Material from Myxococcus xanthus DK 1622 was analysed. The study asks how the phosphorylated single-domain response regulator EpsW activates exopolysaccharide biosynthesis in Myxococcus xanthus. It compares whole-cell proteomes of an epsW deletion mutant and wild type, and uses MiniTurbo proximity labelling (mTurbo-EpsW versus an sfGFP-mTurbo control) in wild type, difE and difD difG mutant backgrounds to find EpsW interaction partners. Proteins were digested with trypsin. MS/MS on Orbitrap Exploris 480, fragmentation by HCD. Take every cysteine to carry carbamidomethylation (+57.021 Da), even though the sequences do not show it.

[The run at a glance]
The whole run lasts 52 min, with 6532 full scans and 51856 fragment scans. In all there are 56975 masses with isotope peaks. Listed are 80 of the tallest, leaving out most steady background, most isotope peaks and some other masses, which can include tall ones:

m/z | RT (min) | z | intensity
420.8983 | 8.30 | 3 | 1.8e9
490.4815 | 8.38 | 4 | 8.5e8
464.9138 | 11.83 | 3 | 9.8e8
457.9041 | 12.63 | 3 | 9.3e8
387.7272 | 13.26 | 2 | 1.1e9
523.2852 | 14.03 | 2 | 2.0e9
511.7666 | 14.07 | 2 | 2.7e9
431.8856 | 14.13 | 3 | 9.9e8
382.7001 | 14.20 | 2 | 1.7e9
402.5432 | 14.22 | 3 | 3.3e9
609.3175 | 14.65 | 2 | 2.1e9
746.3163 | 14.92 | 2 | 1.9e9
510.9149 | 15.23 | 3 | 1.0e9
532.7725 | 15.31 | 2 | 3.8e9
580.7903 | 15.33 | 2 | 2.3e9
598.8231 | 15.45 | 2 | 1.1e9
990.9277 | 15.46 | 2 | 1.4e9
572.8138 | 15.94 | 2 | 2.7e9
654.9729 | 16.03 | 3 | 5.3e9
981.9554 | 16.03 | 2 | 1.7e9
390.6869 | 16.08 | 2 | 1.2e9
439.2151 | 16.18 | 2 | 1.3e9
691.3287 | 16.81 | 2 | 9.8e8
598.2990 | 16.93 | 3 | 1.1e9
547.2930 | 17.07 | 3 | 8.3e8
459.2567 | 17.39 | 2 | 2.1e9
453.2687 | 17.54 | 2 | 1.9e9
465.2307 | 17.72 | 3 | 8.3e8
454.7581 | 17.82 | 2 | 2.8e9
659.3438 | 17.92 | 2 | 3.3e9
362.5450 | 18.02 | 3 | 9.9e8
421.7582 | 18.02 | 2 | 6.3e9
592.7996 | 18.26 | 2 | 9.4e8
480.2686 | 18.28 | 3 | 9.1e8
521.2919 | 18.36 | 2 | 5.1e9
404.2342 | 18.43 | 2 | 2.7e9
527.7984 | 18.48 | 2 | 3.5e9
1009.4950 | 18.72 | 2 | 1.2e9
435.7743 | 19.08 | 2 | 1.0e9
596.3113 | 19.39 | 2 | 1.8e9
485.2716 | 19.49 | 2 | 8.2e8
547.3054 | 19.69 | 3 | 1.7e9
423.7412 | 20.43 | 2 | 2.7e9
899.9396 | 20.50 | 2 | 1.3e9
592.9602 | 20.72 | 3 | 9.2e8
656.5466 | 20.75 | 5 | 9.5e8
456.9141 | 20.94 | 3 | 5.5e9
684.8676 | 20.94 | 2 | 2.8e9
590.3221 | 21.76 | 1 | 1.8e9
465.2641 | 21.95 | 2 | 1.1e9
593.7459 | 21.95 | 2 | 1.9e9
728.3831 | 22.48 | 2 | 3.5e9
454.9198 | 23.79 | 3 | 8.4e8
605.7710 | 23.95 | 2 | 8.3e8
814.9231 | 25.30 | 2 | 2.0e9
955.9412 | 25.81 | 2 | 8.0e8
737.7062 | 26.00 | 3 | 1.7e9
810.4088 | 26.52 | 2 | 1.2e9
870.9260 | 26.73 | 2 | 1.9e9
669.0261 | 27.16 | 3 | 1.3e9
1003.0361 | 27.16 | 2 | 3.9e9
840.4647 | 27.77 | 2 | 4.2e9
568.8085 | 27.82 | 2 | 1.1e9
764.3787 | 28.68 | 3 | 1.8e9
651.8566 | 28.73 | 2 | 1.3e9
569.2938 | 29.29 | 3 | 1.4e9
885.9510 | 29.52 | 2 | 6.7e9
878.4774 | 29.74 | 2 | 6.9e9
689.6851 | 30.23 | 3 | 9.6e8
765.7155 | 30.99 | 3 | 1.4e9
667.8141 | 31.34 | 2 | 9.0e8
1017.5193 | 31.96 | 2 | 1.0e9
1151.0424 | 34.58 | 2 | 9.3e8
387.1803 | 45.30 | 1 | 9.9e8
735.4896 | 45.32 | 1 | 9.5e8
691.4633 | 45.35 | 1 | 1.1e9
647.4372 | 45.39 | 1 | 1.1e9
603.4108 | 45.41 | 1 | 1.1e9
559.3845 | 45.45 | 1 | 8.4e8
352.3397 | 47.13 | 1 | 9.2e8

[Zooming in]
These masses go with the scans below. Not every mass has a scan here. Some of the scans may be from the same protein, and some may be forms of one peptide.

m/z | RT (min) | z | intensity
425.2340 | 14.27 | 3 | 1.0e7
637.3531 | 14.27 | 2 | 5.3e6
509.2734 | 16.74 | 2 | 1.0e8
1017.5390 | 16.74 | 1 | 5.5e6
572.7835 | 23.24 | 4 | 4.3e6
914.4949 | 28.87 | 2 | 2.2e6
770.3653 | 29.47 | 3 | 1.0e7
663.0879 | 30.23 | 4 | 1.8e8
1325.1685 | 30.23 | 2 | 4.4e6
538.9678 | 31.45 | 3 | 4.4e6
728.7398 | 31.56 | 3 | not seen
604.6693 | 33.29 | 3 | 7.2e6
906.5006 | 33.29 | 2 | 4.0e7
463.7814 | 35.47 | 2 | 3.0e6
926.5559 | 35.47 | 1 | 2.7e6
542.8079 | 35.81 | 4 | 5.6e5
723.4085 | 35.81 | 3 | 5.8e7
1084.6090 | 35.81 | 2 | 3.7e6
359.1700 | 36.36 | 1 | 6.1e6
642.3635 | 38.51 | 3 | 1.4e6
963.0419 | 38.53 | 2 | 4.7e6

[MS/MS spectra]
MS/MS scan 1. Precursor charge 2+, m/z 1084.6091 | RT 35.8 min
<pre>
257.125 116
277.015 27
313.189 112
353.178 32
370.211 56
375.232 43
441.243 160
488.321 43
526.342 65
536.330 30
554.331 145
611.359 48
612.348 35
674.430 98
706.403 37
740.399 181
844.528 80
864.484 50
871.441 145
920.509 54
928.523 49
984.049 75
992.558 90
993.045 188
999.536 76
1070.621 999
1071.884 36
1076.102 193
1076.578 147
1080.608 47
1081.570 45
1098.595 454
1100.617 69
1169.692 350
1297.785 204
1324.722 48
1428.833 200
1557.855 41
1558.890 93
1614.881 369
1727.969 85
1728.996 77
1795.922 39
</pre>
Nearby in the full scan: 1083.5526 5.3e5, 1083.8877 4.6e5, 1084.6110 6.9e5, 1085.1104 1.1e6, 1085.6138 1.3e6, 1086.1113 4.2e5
Peak labels: {"257.13": "internal QQ", "313.19": "b3+", "370.21": "internal IQQ", "375.23": "y3+", "441.24": "b4+", "488.32": "y4+", "554.33": "b5+", "611.36": "b6+", "674.43": "y6+", "706.40": "y13-NH3++", "740.40": "b7+", "844.53": "y8+", "864.48": "y16++", "871.44": "b8+", "928.52": "y17++", "984.05": "y18-NH3++", "992.56": "y18++", "999.54": "b9+", "1070.62": "y10+", "1076.10": "precursor-NH3++", "1080.61": "b10-H2O+", "1081.57": "b10-NH3+", "1098.60": "b10+", "1169.69": "y11+", "1297.79": "y12+", "1428.83": "y13+", "1557.86": "y14+", "1614.88": "y15+", "1727.97": "y16+"}
Candidate sequences:
* AIQQLGEMKVPEAVSVLLSR (prob. 0.99)
Source protein: Conserved domain protein (MXAN_3291, Q1D783)

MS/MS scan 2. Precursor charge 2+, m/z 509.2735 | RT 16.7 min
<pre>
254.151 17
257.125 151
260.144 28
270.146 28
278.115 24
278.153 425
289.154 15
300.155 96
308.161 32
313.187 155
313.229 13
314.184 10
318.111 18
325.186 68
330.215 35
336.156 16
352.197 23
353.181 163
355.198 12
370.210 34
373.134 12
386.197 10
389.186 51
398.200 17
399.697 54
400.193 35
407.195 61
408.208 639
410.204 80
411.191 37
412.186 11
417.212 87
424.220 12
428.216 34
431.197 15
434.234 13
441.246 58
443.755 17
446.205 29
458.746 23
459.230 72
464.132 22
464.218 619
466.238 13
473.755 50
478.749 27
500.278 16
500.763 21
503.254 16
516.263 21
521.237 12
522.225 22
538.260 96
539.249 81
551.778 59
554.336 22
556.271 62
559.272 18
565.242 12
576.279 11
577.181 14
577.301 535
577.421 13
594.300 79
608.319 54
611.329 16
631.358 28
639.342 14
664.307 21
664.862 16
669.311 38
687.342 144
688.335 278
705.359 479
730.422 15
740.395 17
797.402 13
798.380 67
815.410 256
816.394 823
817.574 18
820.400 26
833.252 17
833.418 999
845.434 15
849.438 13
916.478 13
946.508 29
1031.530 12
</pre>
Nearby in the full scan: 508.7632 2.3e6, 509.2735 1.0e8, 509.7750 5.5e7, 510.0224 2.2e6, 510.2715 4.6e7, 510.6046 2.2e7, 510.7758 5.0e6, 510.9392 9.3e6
Against scan 1, this peptide measures about 1150.67 Da lighter. Shared peaks include that scan's b3+, b4+ and b7+. Moved by the same mass, divided by the ion's charge: scan 1's y13+ to 278.15 (y2+ here), y14+ to 407.20 (y3+ here), y15+ to 464.22 (y4+ here), y16+ to 577.30 (y5+ here), y16++ to 289.15 (y5++ here).
Peak labels: {"257.13": "internal QQ", "260.14": "y2-H2O+", "278.15": "y2+", "289.15": "y5++", "300.16": "internal LGE", "313.19": "b3+", "318.11": "internal GEM", "353.18": "y6++", "370.21": "internal IQQ", "389.19": "y3-H2O+", "407.20": "y3+", "408.21": "y7-H2O++", "417.21": "y7++", "424.22": "b4-NH3+", "428.22": "internal QLGE", "431.20": "internal LGEM", "441.25": "b4+", "446.21": "y4-H2O+", "464.22": "y4+", "473.76": "y8++", "500.76": "precursor-NH3++", "577.30": "y5+", "688.34": "y6-NH3+", "705.36": "y6+", "740.40": "b7+", "815.41": "y7-H2O+", "816.39": "y7-NH3+", "833.42": "y7+", "946.51": "y8+"}
Candidate sequences:
* AIQQLGEMK (prob. 0.99)
Source protein: Conserved domain protein (MXAN_3291, Q1D783)
Further peaks fit a co-eluting peptide: VPGVVDGMSR (2+), giving b3+ 254.15, y5+ 565.24, y6+ 664.31, y8+ 820.40

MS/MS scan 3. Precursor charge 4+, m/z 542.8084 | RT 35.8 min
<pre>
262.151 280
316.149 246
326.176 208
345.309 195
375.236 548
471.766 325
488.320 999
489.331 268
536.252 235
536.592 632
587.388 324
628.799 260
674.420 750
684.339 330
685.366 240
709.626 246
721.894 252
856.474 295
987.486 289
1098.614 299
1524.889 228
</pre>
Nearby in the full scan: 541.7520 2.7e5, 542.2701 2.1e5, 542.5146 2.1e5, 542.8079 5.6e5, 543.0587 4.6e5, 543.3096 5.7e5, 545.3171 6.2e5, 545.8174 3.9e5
Same neutral mass as scan 1, in a different charge state and at about the same time. The peaks in common include scan 1's y3+, y4+ and y6+.
Peak labels: {"262.15": "y2+", "375.24": "y3+", "488.32": "y4+", "587.39": "y5+", "674.42": "y6+"}
Candidate sequences:
* AIQQLGEMKVPEAVSVLLSR (prob. 0.90)
Source protein: Conserved domain protein (MXAN_3291, Q1D783)

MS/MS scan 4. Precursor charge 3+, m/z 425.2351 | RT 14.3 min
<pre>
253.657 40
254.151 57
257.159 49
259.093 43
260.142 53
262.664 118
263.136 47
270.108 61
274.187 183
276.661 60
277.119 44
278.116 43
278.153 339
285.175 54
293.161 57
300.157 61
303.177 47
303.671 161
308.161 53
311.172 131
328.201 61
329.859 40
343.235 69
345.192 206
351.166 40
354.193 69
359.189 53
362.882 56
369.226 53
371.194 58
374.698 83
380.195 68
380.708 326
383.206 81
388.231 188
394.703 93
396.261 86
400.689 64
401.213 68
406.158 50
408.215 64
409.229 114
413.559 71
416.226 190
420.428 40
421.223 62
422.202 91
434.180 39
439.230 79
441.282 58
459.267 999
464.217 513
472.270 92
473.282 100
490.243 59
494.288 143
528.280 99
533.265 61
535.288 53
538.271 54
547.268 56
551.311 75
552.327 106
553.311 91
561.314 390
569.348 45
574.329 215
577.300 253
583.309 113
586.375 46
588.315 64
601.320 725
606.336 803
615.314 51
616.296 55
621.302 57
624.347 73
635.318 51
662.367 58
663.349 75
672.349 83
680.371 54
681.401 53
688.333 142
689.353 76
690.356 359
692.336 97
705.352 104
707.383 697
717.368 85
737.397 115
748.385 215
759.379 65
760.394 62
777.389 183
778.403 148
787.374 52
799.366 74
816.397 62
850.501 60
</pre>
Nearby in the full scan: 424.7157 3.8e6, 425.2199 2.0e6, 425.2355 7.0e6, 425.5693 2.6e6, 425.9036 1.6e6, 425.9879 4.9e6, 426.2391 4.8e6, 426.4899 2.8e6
Relative to scan 2, this peptide measures about 256.15 Da heavier. The peaks in common include that scan's y2+, y4+, y5+ and y6+. Moved by the same mass: scan 2's b3+ to 569.35 (b5+ here).
Peak labels: {"257.16": "b2+", "260.14": "y2-H2O+", "276.66": "b5-NH3++", "278.15": "y2+", "285.18": "b5++", "311.17": "b3-NH3+", "328.20": "b3+", "408.22": "y7-H2O++", "441.28": "b4+", "464.22": "y4+", "569.35": "b5+", "577.30": "y5+", "680.37": "b6-NH3+", "688.33": "y6-NH3+", "705.35": "y6+", "816.40": "y7-NH3+"}
Candidate sequences:
* QKAIQQLGEMK (prob. 0.99)
Source protein: Conserved domain protein (MXAN_3291, Q1D783)

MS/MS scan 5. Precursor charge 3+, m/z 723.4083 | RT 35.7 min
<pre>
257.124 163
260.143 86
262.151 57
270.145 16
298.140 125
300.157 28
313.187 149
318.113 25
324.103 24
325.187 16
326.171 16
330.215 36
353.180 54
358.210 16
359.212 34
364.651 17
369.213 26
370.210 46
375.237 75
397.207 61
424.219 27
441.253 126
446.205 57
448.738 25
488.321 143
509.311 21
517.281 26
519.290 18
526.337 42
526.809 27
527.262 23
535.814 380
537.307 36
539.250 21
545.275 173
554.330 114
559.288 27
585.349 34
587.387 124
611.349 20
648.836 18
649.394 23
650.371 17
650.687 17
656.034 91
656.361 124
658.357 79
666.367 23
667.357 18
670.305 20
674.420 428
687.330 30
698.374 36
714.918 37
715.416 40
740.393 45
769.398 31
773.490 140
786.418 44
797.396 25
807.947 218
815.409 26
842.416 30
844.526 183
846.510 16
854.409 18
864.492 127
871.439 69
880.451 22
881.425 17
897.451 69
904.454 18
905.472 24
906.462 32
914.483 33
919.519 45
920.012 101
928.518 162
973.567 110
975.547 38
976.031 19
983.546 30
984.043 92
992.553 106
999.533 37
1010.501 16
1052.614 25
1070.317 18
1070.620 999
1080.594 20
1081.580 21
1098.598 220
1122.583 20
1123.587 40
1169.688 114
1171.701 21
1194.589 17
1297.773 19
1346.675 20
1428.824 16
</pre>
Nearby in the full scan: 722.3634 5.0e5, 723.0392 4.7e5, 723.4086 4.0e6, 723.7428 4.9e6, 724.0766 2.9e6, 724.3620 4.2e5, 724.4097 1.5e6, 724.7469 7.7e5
Same neutral mass as scan 1, in a different charge state and at about the same time. The peaks in common include scan 1's y8+, y10+, y11+, y12+, y13+, y16++, y17++ and y18++.
Peak labels: {"257.12": "internal QQ", "260.14": "internal MK", "262.15": "y2+", "298.14": "internal PEA", "300.16": "internal LGE", "313.19": "b3+", "318.11": "internal GEM", "326.17": "internal VPE", "358.21": "y3-NH3+", "359.21": "internal MKV", "370.21": "internal IQQ", "375.24": "y3+", "397.21": "internal VPEA", "424.22": "b4-NH3+", "446.21": "internal GEMK", "488.32": "y4+", "526.34": "a5+", "526.81": "y10-H2O++", "535.81": "y10++", "537.31": "b5-NH3+", "554.33": "b5+", "585.35": "y11++", "587.39": "y5+", "611.35": "b6+", "649.39": "y12++", "674.42": "y6+", "698.37": "b13++", "714.92": "y13++", "715.42": "y13++ isotope", "740.39": "b7+", "773.49": "y7+", "807.95": "y15++", "844.53": "y8+", "854.41": "b8-NH3+", "864.49": "y16++", "871.44": "b8+", "919.52": "y17-H2O++", "920.01": "y17-NH3++", "928.52": "y17++", "973.57": "y9+", "983.55": "y18-H2O++", "984.04": "y18-NH3++", "992.55": "y18++", "999.53": "b9+", "1052.61": "y10-H2O+", "1070.62": "y10+", "1080.59": "b10-H2O+", "1081.58": "b10-NH3+", "1098.60": "b10+", "1169.69": "y11+", "1297.77": "y12+", "1428.82": "y13+"}
Candidate sequences:
* AIQQLGEMKVPEAVSVLLSR (prob. 0.99)
Source protein: Conserved domain protein (MXAN_3291, Q1D783)

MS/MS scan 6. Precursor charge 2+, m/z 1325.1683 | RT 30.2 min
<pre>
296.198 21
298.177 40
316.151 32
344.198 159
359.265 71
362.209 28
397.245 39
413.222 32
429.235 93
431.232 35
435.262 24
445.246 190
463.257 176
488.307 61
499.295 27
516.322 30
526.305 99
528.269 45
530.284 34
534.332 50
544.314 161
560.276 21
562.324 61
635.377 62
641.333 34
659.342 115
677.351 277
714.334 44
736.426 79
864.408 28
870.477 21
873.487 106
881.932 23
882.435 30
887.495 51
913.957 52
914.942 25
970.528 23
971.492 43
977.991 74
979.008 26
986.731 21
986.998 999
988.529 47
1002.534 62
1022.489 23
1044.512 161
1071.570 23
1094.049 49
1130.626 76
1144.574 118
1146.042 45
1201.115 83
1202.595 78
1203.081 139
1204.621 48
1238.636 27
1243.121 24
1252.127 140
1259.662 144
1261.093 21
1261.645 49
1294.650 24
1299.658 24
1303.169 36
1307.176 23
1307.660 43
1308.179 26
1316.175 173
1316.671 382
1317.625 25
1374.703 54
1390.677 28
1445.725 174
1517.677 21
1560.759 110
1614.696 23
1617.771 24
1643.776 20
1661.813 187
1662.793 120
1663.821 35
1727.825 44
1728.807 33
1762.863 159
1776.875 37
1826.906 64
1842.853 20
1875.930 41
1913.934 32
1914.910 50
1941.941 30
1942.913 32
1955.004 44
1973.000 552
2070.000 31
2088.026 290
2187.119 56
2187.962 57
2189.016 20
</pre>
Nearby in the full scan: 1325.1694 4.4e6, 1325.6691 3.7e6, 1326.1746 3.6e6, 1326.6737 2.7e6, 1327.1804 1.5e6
Peak labels: {"316.15": "internal TVD", "344.20": "b3-H2O+", "359.27": "y3+", "362.21": "b3+", "429.24": "internal LTVD", "435.26": "a4+", "445.25": "b4-H2O+", "463.26": "b4+", "488.31": "y4+", "528.27": "internal PLTTD", "534.33": "a5+", "544.31": "b5-H2O+", "562.32": "b5+", "635.38": "y5+", "659.34": "b6-H2O+", "677.35": "b6+", "736.43": "y6+", "873.49": "y7+", "881.93": "y15++", "882.44": "y15++ isotope", "887.50": "b8+", "970.53": "b9-H2O+", "977.99": "y17-H2O++", "987.00": "y17++", "988.53": "b9+", "1002.53": "y8+", "1044.51": "y18++", "1071.57": "b10-H2O+", "1094.05": "y19++", "1130.63": "y9+", "1144.57": "y20++", "1146.04": "b20++", "1201.12": "y21++", "1202.60": "b21++", "1204.62": "b11+", "1243.12": "b22-H2O++", "1252.13": "b22++", "1259.66": "y10+", "1316.18": "precursor-H2O++", "1316.67": "precursor-NH3++", "1374.70": "y11+", "1390.68": "b13+", "1445.73": "y12+", "1560.76": "y13+", "1643.78": "y14-H2O+", "1661.81": "y14+", "1762.86": "y15+", "1776.88": "b16+", "1875.93": "y16+", "1913.93": "b17+", "1955.00": "y17-H2O+", "1973.00": "y17+", "2070.00": "y18-H2O+", "2088.03": "y18+", "2187.12": "y19+"}
Candidate sequences:
* FTLTVDPLTTDADEKEHTFELVK (prob. 0.50)
* FTITVDPLTTDADEKEHTFELVK (prob. 0.50)
The sequence fits with Ile and with Leu.
Source protein: Conserved domain protein (MXAN_3291, Q1D783)

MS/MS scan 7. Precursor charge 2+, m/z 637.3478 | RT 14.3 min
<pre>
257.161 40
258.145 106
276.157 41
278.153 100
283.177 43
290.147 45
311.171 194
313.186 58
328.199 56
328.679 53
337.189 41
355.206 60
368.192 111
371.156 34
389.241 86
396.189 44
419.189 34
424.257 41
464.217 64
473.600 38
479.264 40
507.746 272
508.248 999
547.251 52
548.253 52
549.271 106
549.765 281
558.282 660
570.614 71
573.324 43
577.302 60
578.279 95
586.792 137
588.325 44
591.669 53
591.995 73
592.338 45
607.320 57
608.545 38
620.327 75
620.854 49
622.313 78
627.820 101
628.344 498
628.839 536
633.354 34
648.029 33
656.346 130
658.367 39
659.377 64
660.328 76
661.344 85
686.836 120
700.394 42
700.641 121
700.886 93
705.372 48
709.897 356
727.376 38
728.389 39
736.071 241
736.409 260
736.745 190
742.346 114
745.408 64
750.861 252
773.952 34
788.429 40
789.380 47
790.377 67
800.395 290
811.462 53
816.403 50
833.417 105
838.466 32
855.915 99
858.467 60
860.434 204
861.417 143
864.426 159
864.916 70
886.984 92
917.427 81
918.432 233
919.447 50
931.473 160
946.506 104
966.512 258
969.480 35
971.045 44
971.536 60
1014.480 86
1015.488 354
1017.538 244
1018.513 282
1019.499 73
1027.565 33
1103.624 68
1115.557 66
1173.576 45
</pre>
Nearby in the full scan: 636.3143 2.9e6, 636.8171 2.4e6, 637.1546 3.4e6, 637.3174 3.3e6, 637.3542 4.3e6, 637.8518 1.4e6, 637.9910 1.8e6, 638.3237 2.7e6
The same neutral mass as scan 4, in a different charge state and at about the same time. Recurring here: scan 4's b2+, b3+, y2+, y4+ and y5+.
Peak labels: {"257.16": "b2+", "278.15": "y2+", "311.17": "b3-NH3+", "328.20": "b3+", "424.26": "b4-NH3+", "464.22": "y4+", "573.32": "y10++", "577.30": "y5+", "628.34": "precursor-H2O++", "628.84": "precursor-NH3++", "705.37": "y6+", "816.40": "y7-NH3+", "833.42": "y7+", "946.51": "y8+", "1017.54": "y9+"}
Candidate sequences:
* QKAIQQLGEMK (prob. 0.99)
Source protein: Conserved domain protein (MXAN_3291, Q1D783)
Further peaks fit a co-eluting peptide: VGTPGAELQEDR (2+), giving b3+ 258.15, y2+ 290.15, y3+ 419.19, y4+ 547.25, y5+ 660.33, y6+ 789.38, y9+ 1014.48

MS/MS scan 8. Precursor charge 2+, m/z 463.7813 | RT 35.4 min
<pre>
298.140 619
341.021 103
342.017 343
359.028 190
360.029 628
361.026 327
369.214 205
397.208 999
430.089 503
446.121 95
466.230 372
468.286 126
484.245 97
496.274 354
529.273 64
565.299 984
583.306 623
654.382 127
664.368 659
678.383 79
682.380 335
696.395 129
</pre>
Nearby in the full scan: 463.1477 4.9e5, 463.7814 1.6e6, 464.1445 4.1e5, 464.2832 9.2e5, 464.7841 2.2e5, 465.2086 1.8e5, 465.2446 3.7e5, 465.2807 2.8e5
Peak labels: {"298.14": "internal PEA", "369.21": "a4+", "397.21": "b4+", "496.27": "b5+", "565.30": "b6-H2O+", "583.31": "b6+", "654.38": "a7+", "664.37": "b7-H2O+", "682.38": "b7+"}
Candidate sequences:
* VPEAVSVLL (prob. 0.90)
Source protein: Conserved domain protein (MXAN_3291, Q1D783)

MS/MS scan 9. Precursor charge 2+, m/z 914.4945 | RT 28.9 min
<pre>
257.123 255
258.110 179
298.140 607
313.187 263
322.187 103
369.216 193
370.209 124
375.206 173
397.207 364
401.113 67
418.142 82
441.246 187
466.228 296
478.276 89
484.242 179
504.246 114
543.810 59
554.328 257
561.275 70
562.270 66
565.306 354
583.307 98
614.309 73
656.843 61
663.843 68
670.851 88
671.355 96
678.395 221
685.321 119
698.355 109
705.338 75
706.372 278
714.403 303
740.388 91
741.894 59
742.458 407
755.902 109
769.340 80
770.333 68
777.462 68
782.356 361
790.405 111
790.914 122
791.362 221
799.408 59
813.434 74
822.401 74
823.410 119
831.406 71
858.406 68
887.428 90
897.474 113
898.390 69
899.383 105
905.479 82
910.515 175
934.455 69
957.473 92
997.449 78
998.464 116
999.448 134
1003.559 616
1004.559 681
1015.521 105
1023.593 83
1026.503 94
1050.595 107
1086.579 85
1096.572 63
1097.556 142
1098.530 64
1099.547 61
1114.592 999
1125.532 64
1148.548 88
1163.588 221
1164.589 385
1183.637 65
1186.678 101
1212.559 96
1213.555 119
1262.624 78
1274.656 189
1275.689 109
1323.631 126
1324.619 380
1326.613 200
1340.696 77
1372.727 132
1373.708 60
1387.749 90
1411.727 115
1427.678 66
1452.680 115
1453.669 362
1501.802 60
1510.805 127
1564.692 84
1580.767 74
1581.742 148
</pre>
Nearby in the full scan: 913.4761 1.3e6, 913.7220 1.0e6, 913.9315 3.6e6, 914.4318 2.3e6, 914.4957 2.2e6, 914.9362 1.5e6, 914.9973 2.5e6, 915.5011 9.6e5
Relative to scan 5, this peptide measures about 340.23 Da lighter. Shared peaks include scan 5's b3+, b5+ and b7+.
Peak labels: {"298.14": "internal PEA", "313.19": "b3+", "370.21": "internal IQQ", "375.21": "internal M[Oxidation]KV", "397.21": "internal VPEA", "441.25": "b4+", "484.24": "internal PEAVS", "504.25": "internal EM[Oxidation]KV", "554.33": "b5+", "583.31": "internal PEAVSV", "670.85": "b12++", "671.36": "b12++ isotope", "706.37": "b13++", "714.40": "y7+", "740.39": "b7+", "755.90": "b14++", "790.41": "b15-H2O++", "790.91": "b15-NH3++", "799.41": "b15++", "813.43": "y15-H2O++", "887.43": "b8+", "905.48": "precursor-H2O++", "1015.52": "b9+", "1050.60": "b10-CH4SO+", "1096.57": "b10-H2O+", "1097.56": "b10-NH3+", "1114.59": "b10+", "1274.66": "y12+", "1340.70": "b12+", "1387.75": "y13+", "1411.73": "b13+", "1510.81": "b14+"}
Candidate sequences:
* AIQQLGEM[Oxidation]KVPEAVSVL (prob. 0.99)
Source protein: Conserved domain protein (MXAN_3291, Q1D783)

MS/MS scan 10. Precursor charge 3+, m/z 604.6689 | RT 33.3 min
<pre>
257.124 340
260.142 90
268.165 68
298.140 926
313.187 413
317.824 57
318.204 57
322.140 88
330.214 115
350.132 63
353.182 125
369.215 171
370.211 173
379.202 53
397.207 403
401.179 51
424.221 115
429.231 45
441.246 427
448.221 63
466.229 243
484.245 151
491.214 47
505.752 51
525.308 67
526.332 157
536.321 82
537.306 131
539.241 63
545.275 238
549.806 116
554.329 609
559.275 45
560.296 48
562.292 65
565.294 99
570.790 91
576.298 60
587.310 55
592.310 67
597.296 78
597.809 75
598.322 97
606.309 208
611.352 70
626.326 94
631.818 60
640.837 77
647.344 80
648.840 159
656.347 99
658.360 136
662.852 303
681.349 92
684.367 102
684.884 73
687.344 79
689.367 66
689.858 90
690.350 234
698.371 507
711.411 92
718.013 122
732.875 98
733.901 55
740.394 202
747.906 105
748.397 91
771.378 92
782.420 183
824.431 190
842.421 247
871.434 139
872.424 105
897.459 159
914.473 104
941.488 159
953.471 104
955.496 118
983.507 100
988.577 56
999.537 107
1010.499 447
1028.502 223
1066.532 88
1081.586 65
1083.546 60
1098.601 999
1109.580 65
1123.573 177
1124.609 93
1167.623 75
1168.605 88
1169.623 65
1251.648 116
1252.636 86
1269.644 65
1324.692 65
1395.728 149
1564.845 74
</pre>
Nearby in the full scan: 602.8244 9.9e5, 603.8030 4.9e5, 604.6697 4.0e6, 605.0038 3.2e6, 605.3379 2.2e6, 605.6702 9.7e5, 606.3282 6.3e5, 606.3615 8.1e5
Against scan 9, the neutral mass is about 15.99 Da lighter. Shared peaks include that scan's b3+, b4+, b5+ and b7+. Shifted by that mass, divided by the ion's charge: scan 9's b8+ to 871.43, b9+ to 999.54, b10+ to 1098.60, b12+ to 1324.69, b12++ to 662.85.
Peak labels: {"298.14": "internal PEA", "313.19": "b3+", "318.20": "y3+", "370.21": "internal IQQ", "397.21": "internal VPEA", "424.22": "b4-NH3+", "441.25": "b4+", "526.33": "a5+", "536.32": "b5-H2O+", "537.31": "b5-NH3+", "549.81": "b10++", "554.33": "b5+", "598.32": "b11++", "611.35": "b6+", "662.85": "b12++", "689.37": "b13-H2O++", "689.86": "b13-NH3++", "698.37": "b13++", "740.39": "b7+", "747.91": "b14++", "782.42": "b15-H2O++", "871.43": "b8+", "999.54": "b9+", "1081.59": "b10-NH3+", "1098.60": "b10+", "1324.69": "b12+", "1395.73": "b13+"}
Candidate sequences:
* AIQQLGEMKVPEAVSVL (prob. 0.99)
Source protein: Conserved domain protein (MXAN_3291, Q1D783)

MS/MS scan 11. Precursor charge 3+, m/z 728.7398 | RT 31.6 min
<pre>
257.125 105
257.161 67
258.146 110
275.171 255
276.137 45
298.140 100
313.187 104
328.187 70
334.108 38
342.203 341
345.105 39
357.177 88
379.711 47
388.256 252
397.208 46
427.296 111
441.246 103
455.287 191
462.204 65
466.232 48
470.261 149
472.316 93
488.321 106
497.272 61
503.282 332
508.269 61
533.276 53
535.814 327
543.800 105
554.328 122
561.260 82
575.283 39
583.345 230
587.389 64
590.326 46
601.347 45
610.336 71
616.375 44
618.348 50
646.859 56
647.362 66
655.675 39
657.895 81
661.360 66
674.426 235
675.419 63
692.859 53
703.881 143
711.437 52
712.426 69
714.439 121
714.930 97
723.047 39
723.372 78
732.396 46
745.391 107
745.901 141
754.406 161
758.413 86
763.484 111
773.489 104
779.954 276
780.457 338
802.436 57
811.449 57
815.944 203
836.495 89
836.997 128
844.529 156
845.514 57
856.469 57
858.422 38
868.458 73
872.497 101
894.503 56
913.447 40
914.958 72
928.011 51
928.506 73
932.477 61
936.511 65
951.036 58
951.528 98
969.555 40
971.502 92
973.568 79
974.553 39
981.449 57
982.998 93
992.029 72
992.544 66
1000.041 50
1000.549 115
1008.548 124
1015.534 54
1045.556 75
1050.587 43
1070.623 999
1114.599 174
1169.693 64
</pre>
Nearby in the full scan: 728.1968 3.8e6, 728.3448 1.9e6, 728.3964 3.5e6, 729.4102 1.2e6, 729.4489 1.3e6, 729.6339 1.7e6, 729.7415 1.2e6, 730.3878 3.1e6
Against scan 3, this peptide measures about 15.99 Da heavier. Shared peaks include that scan's y4+, y5+ and y6+.
Peak labels: {"258.15": "internal AVS", "298.14": "internal PEA", "313.19": "b3+", "334.11": "internal GEM[Oxidation]", "397.21": "internal VPEA", "441.25": "b4+", "462.20": "internal GEM[Oxidation]K", "488.32": "y4+", "508.27": "b9++", "535.81": "y10++", "554.33": "b5+", "587.39": "y5+", "674.43": "y6+", "723.37": "b7-NH3+", "773.49": "y7+", "815.94": "y15++", "844.53": "y8+", "872.50": "y16++", "928.01": "y17-NH3++", "928.51": "y17-NH3++ isotope", "936.51": "y17++", "951.53": "b9-CH4SO+", "973.57": "y9+", "992.03": "y18-NH3++", "1000.55": "y18++", "1015.53": "b9+", "1070.62": "y10+", "1114.60": "b10+", "1169.69": "y11+"}
Candidate sequences:
* AIQQLGEM[Oxidation]KVPEAVSVLLSR (prob. 0.99)
Source protein: Conserved domain protein (MXAN_3291, Q1D783)

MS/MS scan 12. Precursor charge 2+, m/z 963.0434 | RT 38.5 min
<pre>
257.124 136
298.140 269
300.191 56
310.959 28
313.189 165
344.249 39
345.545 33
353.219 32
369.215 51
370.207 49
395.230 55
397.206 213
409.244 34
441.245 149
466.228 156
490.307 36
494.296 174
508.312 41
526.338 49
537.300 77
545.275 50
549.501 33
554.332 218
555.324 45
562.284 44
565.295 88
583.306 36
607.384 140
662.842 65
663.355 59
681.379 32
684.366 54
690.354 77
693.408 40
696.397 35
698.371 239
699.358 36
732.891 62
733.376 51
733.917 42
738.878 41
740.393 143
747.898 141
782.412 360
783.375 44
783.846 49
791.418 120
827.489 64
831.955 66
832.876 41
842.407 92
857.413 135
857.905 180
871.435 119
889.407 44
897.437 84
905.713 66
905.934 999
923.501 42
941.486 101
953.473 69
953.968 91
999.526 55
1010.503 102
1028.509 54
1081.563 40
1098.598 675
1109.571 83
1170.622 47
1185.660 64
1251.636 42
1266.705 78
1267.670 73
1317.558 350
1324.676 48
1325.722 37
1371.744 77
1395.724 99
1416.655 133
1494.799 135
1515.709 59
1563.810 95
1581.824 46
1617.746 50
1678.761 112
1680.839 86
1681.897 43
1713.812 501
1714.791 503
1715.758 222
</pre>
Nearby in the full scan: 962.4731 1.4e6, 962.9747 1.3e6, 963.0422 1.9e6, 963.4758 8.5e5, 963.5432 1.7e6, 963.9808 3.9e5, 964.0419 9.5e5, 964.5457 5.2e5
Relative to scan 10, the neutral mass is about 113.09 Da heavier. Recurring here: scan 10's b8+, b9+, b10+, b12+, b12++, b13+, b13++ and b14++.
Peak labels: {"298.14": "internal PEA", "300.19": "internal SVL", "313.19": "b3+", "344.25": "y3+", "370.21": "internal IQQ", "397.21": "internal VPEA", "441.25": "b4+", "537.30": "b5-NH3+", "554.33": "b5+", "583.31": "internal PEAVSV", "662.84": "b12++", "698.37": "b13++", "733.92": "y14-H2O++", "740.39": "b7+", "747.90": "b14++", "782.41": "b15-H2O++", "791.42": "b15++", "827.49": "y8+", "831.96": "b16-H2O++", "871.44": "b8+", "999.53": "b9+", "1081.56": "b10-NH3+", "1098.60": "b10+", "1324.68": "b12+", "1371.74": "y13+", "1395.72": "b13+", "1494.80": "b14+", "1563.81": "b15-H2O+", "1581.82": "b15+"}
Candidate sequences:
* AIQQLGEMKVPEAVSVLL (prob. 0.99)
Source protein: Conserved domain protein (MXAN_3291, Q1D783)

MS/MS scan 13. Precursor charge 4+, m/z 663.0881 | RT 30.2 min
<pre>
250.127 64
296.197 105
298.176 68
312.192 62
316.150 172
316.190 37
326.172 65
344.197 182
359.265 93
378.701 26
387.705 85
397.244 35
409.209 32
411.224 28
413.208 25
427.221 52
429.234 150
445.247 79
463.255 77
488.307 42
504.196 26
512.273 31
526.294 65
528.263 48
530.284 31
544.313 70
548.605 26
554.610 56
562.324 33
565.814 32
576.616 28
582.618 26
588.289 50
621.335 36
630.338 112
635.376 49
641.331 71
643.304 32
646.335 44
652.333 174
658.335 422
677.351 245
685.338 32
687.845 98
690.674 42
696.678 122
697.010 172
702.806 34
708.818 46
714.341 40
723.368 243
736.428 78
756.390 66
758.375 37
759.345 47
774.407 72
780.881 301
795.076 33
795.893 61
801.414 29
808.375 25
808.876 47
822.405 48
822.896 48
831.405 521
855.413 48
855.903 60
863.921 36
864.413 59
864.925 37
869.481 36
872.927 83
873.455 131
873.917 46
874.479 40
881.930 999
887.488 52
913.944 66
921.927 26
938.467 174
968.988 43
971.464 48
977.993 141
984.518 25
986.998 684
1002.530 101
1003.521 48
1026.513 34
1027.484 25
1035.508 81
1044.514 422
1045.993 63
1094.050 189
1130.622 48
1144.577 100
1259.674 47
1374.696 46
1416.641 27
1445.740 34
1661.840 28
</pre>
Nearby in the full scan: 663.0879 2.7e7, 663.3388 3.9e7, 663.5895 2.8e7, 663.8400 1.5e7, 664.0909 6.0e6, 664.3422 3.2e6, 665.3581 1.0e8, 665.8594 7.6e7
Peak labels: {"312.19": "internal PLT", "316.15": "internal TVD", "326.17": "internal DPL", "344.20": "b3-H2O+", "359.27": "y3+", "427.22": "internal DPLT", "429.23": "internal LTVD", "445.25": "b4-H2O+", "463.26": "b4+", "488.31": "y4+", "528.26": "internal PLTTD", "544.31": "b5-H2O+", "554.61": "y14+++", "562.32": "b5+", "565.81": "y9++", "588.29": "y15+++", "621.34": "y10-H2O++", "630.34": "y10++", "635.38": "y5+", "658.34": "y17+++", "677.35": "b6+", "687.85": "y11++", "696.68": "y18+++", "697.01": "y18+++ isotope", "723.37": "y12++", "736.43": "y6+", "756.39": "b7-H2O+", "774.41": "b7+", "780.88": "y13++", "822.41": "y14-H2O++", "822.90": "y14-NH3++", "831.41": "y14++", "869.48": "b8-H2O+", "872.93": "y15-H2O++", "881.93": "y15++", "887.49": "b8+", "938.47": "y16++", "977.99": "y17-H2O++", "984.52": "y8-H2O+", "987.00": "y17++", "1002.53": "y8+", "1035.51": "y18-H2O++", "1044.51": "y18++", "1094.05": "y19++", "1130.62": "y9+", "1144.58": "y20++", "1259.67": "y10+", "1374.70": "y11+", "1445.74": "y12+"}
Candidate sequences:
* FTLTVDPLTTDADEKEHTFELVK (prob. 0.50)
* FTITVDPLTTDADEKEHTFELVK (prob. 0.50)
The sequence fits with Ile and with Leu.
Source protein: Conserved domain protein (MXAN_3291, Q1D783)

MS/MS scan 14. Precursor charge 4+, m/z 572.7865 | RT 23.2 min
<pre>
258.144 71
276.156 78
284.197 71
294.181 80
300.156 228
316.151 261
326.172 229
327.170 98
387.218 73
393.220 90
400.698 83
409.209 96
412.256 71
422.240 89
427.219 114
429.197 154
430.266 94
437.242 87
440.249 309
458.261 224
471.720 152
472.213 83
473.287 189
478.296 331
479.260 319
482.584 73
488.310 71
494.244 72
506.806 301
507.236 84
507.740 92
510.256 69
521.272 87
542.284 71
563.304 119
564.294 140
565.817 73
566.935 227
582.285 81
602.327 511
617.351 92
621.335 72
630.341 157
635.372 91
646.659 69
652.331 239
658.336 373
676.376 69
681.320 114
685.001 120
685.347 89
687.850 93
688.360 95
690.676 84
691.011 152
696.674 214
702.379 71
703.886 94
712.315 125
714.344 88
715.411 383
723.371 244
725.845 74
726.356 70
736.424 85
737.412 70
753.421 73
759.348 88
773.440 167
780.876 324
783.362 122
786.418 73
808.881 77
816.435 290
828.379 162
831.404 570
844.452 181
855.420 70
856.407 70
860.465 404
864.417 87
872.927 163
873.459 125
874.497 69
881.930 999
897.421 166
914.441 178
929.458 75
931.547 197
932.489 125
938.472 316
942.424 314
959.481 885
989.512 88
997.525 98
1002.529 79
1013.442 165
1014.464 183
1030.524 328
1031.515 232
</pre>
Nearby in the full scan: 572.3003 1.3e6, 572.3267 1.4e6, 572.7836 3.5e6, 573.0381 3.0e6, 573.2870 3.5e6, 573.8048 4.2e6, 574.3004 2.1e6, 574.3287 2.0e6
Peak labels: {"316.15": "b3+", "326.17": "internal DPL", "427.22": "internal DPLT", "437.24": "y7++", "482.58": "y12+++", "488.31": "y4+", "565.82": "y9++", "621.34": "y10-H2O++", "630.34": "y10++", "635.37": "y5+", "658.34": "y17+++", "687.85": "y11++", "696.67": "y18+++", "723.37": "y12++", "736.42": "y6+", "780.88": "y13++", "831.40": "y14++", "872.93": "y15-H2O++", "881.93": "y15++", "914.44": "b9+", "929.46": "y16-H2O++", "938.47": "y16++", "1002.53": "y8+"}
Candidate sequences:
* TVDPLTTDADEKEHTFELVK (prob. 0.99)
Source protein: Conserved domain protein (MXAN_3291, Q1D783)

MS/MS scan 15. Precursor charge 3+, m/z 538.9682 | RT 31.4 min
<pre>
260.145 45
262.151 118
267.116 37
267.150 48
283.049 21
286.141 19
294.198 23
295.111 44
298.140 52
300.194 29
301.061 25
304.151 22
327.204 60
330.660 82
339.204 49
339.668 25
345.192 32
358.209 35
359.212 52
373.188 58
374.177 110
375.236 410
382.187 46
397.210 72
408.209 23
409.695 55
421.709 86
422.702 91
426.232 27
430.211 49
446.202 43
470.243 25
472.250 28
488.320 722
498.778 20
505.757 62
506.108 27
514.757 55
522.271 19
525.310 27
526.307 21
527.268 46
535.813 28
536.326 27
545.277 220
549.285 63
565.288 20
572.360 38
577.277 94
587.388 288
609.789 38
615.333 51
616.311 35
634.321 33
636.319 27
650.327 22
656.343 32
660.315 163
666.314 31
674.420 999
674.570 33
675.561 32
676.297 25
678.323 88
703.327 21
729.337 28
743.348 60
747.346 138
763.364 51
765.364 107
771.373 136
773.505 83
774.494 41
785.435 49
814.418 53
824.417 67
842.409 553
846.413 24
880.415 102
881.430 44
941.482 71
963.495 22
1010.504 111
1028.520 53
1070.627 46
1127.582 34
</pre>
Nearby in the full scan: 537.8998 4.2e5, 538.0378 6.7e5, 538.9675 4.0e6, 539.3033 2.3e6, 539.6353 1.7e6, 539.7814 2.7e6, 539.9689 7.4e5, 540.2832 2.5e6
Relative to scan 5, the neutral mass is about 553.32 Da lighter. Recurring here: scan 5's y2+, y3+, y4+, y5+, y6+, y10+ and y10++. Shifted by that mass, divided by the ion's charge: that scan's b9+ to 446.20 (b4+ here), b10+ to 545.28 (b5+ here), b13++ to 421.71 (b8++ here).
Peak labels: {"260.15": "internal MK", "262.15": "y2+", "294.20": "y5++", "298.14": "internal PEA", "300.19": "internal SVL", "358.21": "y3-NH3+", "359.21": "internal MKV", "375.24": "y3+", "397.21": "internal VPEA", "421.71": "b8++", "446.20": "b4+", "488.32": "y4+", "505.76": "b10-H2O++", "514.76": "b10++", "527.27": "b5-H2O+", "535.81": "y10++", "545.28": "b5+", "587.39": "y5+", "674.42": "y6+", "771.37": "b7+", "814.42": "a8+", "842.41": "b8+", "941.48": "b9+", "1010.50": "b10-H2O+", "1028.52": "b10+", "1070.63": "y10+", "1127.58": "b11+"}
Candidate sequences:
* GEMKVPEAVSVLLSR (prob. 0.99)
Source protein: Conserved domain protein (MXAN_3291, Q1D783)

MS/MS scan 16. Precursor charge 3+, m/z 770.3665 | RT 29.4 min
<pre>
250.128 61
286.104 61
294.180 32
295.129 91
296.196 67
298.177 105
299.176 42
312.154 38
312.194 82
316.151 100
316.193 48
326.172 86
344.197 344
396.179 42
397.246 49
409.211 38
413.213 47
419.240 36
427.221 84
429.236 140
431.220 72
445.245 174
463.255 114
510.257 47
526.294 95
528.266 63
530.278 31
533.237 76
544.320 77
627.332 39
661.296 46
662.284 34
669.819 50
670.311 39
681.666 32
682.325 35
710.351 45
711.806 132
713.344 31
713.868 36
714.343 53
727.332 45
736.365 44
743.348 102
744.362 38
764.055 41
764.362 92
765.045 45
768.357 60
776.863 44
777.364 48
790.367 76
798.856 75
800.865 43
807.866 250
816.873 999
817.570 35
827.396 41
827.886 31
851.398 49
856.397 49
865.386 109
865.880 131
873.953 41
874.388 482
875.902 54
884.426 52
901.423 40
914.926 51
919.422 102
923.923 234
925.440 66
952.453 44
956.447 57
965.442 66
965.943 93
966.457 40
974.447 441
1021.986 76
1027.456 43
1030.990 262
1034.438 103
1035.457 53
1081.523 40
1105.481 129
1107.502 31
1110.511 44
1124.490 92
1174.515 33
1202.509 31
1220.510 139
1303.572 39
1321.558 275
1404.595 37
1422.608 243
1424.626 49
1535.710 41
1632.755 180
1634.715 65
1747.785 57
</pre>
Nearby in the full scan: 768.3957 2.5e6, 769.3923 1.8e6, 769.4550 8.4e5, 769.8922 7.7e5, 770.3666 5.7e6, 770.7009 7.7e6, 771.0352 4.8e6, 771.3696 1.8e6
Peak labels: {"294.18": "internal PLT-H2O", "295.13": "y2+", "312.15": "internal VDP", "312.19": "internal PLT", "316.15": "internal TVD", "326.17": "internal DPL", "344.20": "b3-H2O+", "396.18": "y3+", "427.22": "internal DPLT", "429.24": "internal LTVD", "445.25": "b4-H2O+", "463.26": "b4+", "528.27": "internal PLTTD", "533.24": "y4+", "544.32": "b5-H2O+", "662.28": "y5+", "711.81": "y12++", "764.36": "precursor-H2O+++", "768.36": "y13++", "790.37": "y6+", "807.87": "y14-H2O++", "816.87": "y14++", "865.39": "y15-H2O++", "865.88": "y15-NH3++", "874.39": "y15++", "914.93": "y16-H2O++", "919.42": "y7+", "923.92": "y16++", "965.44": "y17-H2O++", "965.94": "y17-NH3++", "974.45": "y17++", "1021.99": "y18-H2O++", "1030.99": "y18++", "1034.44": "y8+", "1081.52": "b19++", "1105.48": "y9+", "1202.51": "y10-H2O+", "1220.51": "y10+", "1321.56": "y11+", "1404.60": "y12-H2O+", "1422.61": "y12+", "1535.71": "y13+", "1632.76": "y14+", "1747.79": "y15+"}
Candidate sequences:
* FTLTVDPLTTDADEKEHTFE (prob. 0.50)
* FTITVDPLTTDADEKEHTFE (prob. 0.50)
The sequence fits with Ile and with Leu.
Source protein: Conserved domain protein (MXAN_3291, Q1D783)

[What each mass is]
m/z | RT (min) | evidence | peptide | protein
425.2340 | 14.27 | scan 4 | QKAIQQLGEMK | Conserved domain protein (Q1D783)
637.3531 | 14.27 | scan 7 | QKAIQQLGEMK | Conserved domain protein (Q1D783)
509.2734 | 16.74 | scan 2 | AIQQLGEMK | Conserved domain protein (Q1D783)
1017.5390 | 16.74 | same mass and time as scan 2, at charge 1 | AIQQLGEMK | Conserved domain protein (Q1D783)
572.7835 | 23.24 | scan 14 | TVDPLTTDADEKEHTFELVK | Conserved domain protein (Q1D783)
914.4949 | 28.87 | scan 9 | AIQQLGEM[Oxidation]KVPEAVSVL | Conserved domain protein (Q1D783)
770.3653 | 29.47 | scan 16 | FTLTVDPLTTDADEKEHTFE (I or L uncertain) | Conserved domain protein (Q1D783)
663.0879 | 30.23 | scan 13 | FTLTVDPLTTDADEKEHTFELVK (I or L uncertain) | Conserved domain protein (Q1D783)
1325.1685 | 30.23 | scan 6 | FTLTVDPLTTDADEKEHTFELVK (I or L uncertain) | Conserved domain protein (Q1D783)
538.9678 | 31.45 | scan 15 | GEMKVPEAVSVLLSR | Conserved domain protein (Q1D783)
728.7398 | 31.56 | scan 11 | AIQQLGEM[Oxidation]KVPEAVSVLLSR | Conserved domain protein (Q1D783)
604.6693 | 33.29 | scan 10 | AIQQLGEMKVPEAVSVL | Conserved domain protein (Q1D783)
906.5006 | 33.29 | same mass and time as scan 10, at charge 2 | AIQQLGEMKVPEAVSVL | Conserved domain protein (Q1D783)
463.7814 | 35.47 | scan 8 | VPEAVSVLL | Conserved domain protein (Q1D783)
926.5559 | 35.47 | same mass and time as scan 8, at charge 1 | VPEAVSVLL | Conserved domain protein (Q1D783)
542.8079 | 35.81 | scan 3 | AIQQLGEMKVPEAVSVLLSR | Conserved domain protein (Q1D783)
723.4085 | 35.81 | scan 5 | AIQQLGEMKVPEAVSVLLSR | Conserved domain protein (Q1D783)
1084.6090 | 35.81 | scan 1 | AIQQLGEMKVPEAVSVLLSR | Conserved domain protein (Q1D783)
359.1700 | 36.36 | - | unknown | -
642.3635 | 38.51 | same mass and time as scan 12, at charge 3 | AIQQLGEMKVPEAVSVLL | Conserved domain protein (Q1D783)
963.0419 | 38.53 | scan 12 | AIQQLGEMKVPEAVSVLL | Conserved domain protein (Q1D783)

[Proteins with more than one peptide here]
- Scans 1, 2, 3, 4, 5, 6, 7, 8, 9, 10, 11, 12, 13, 14, 15 and 16: 10 peptides of Conserved domain protein (MXAN_3291, Q1D783). These scans cover residues 34-78 of its 243 residues.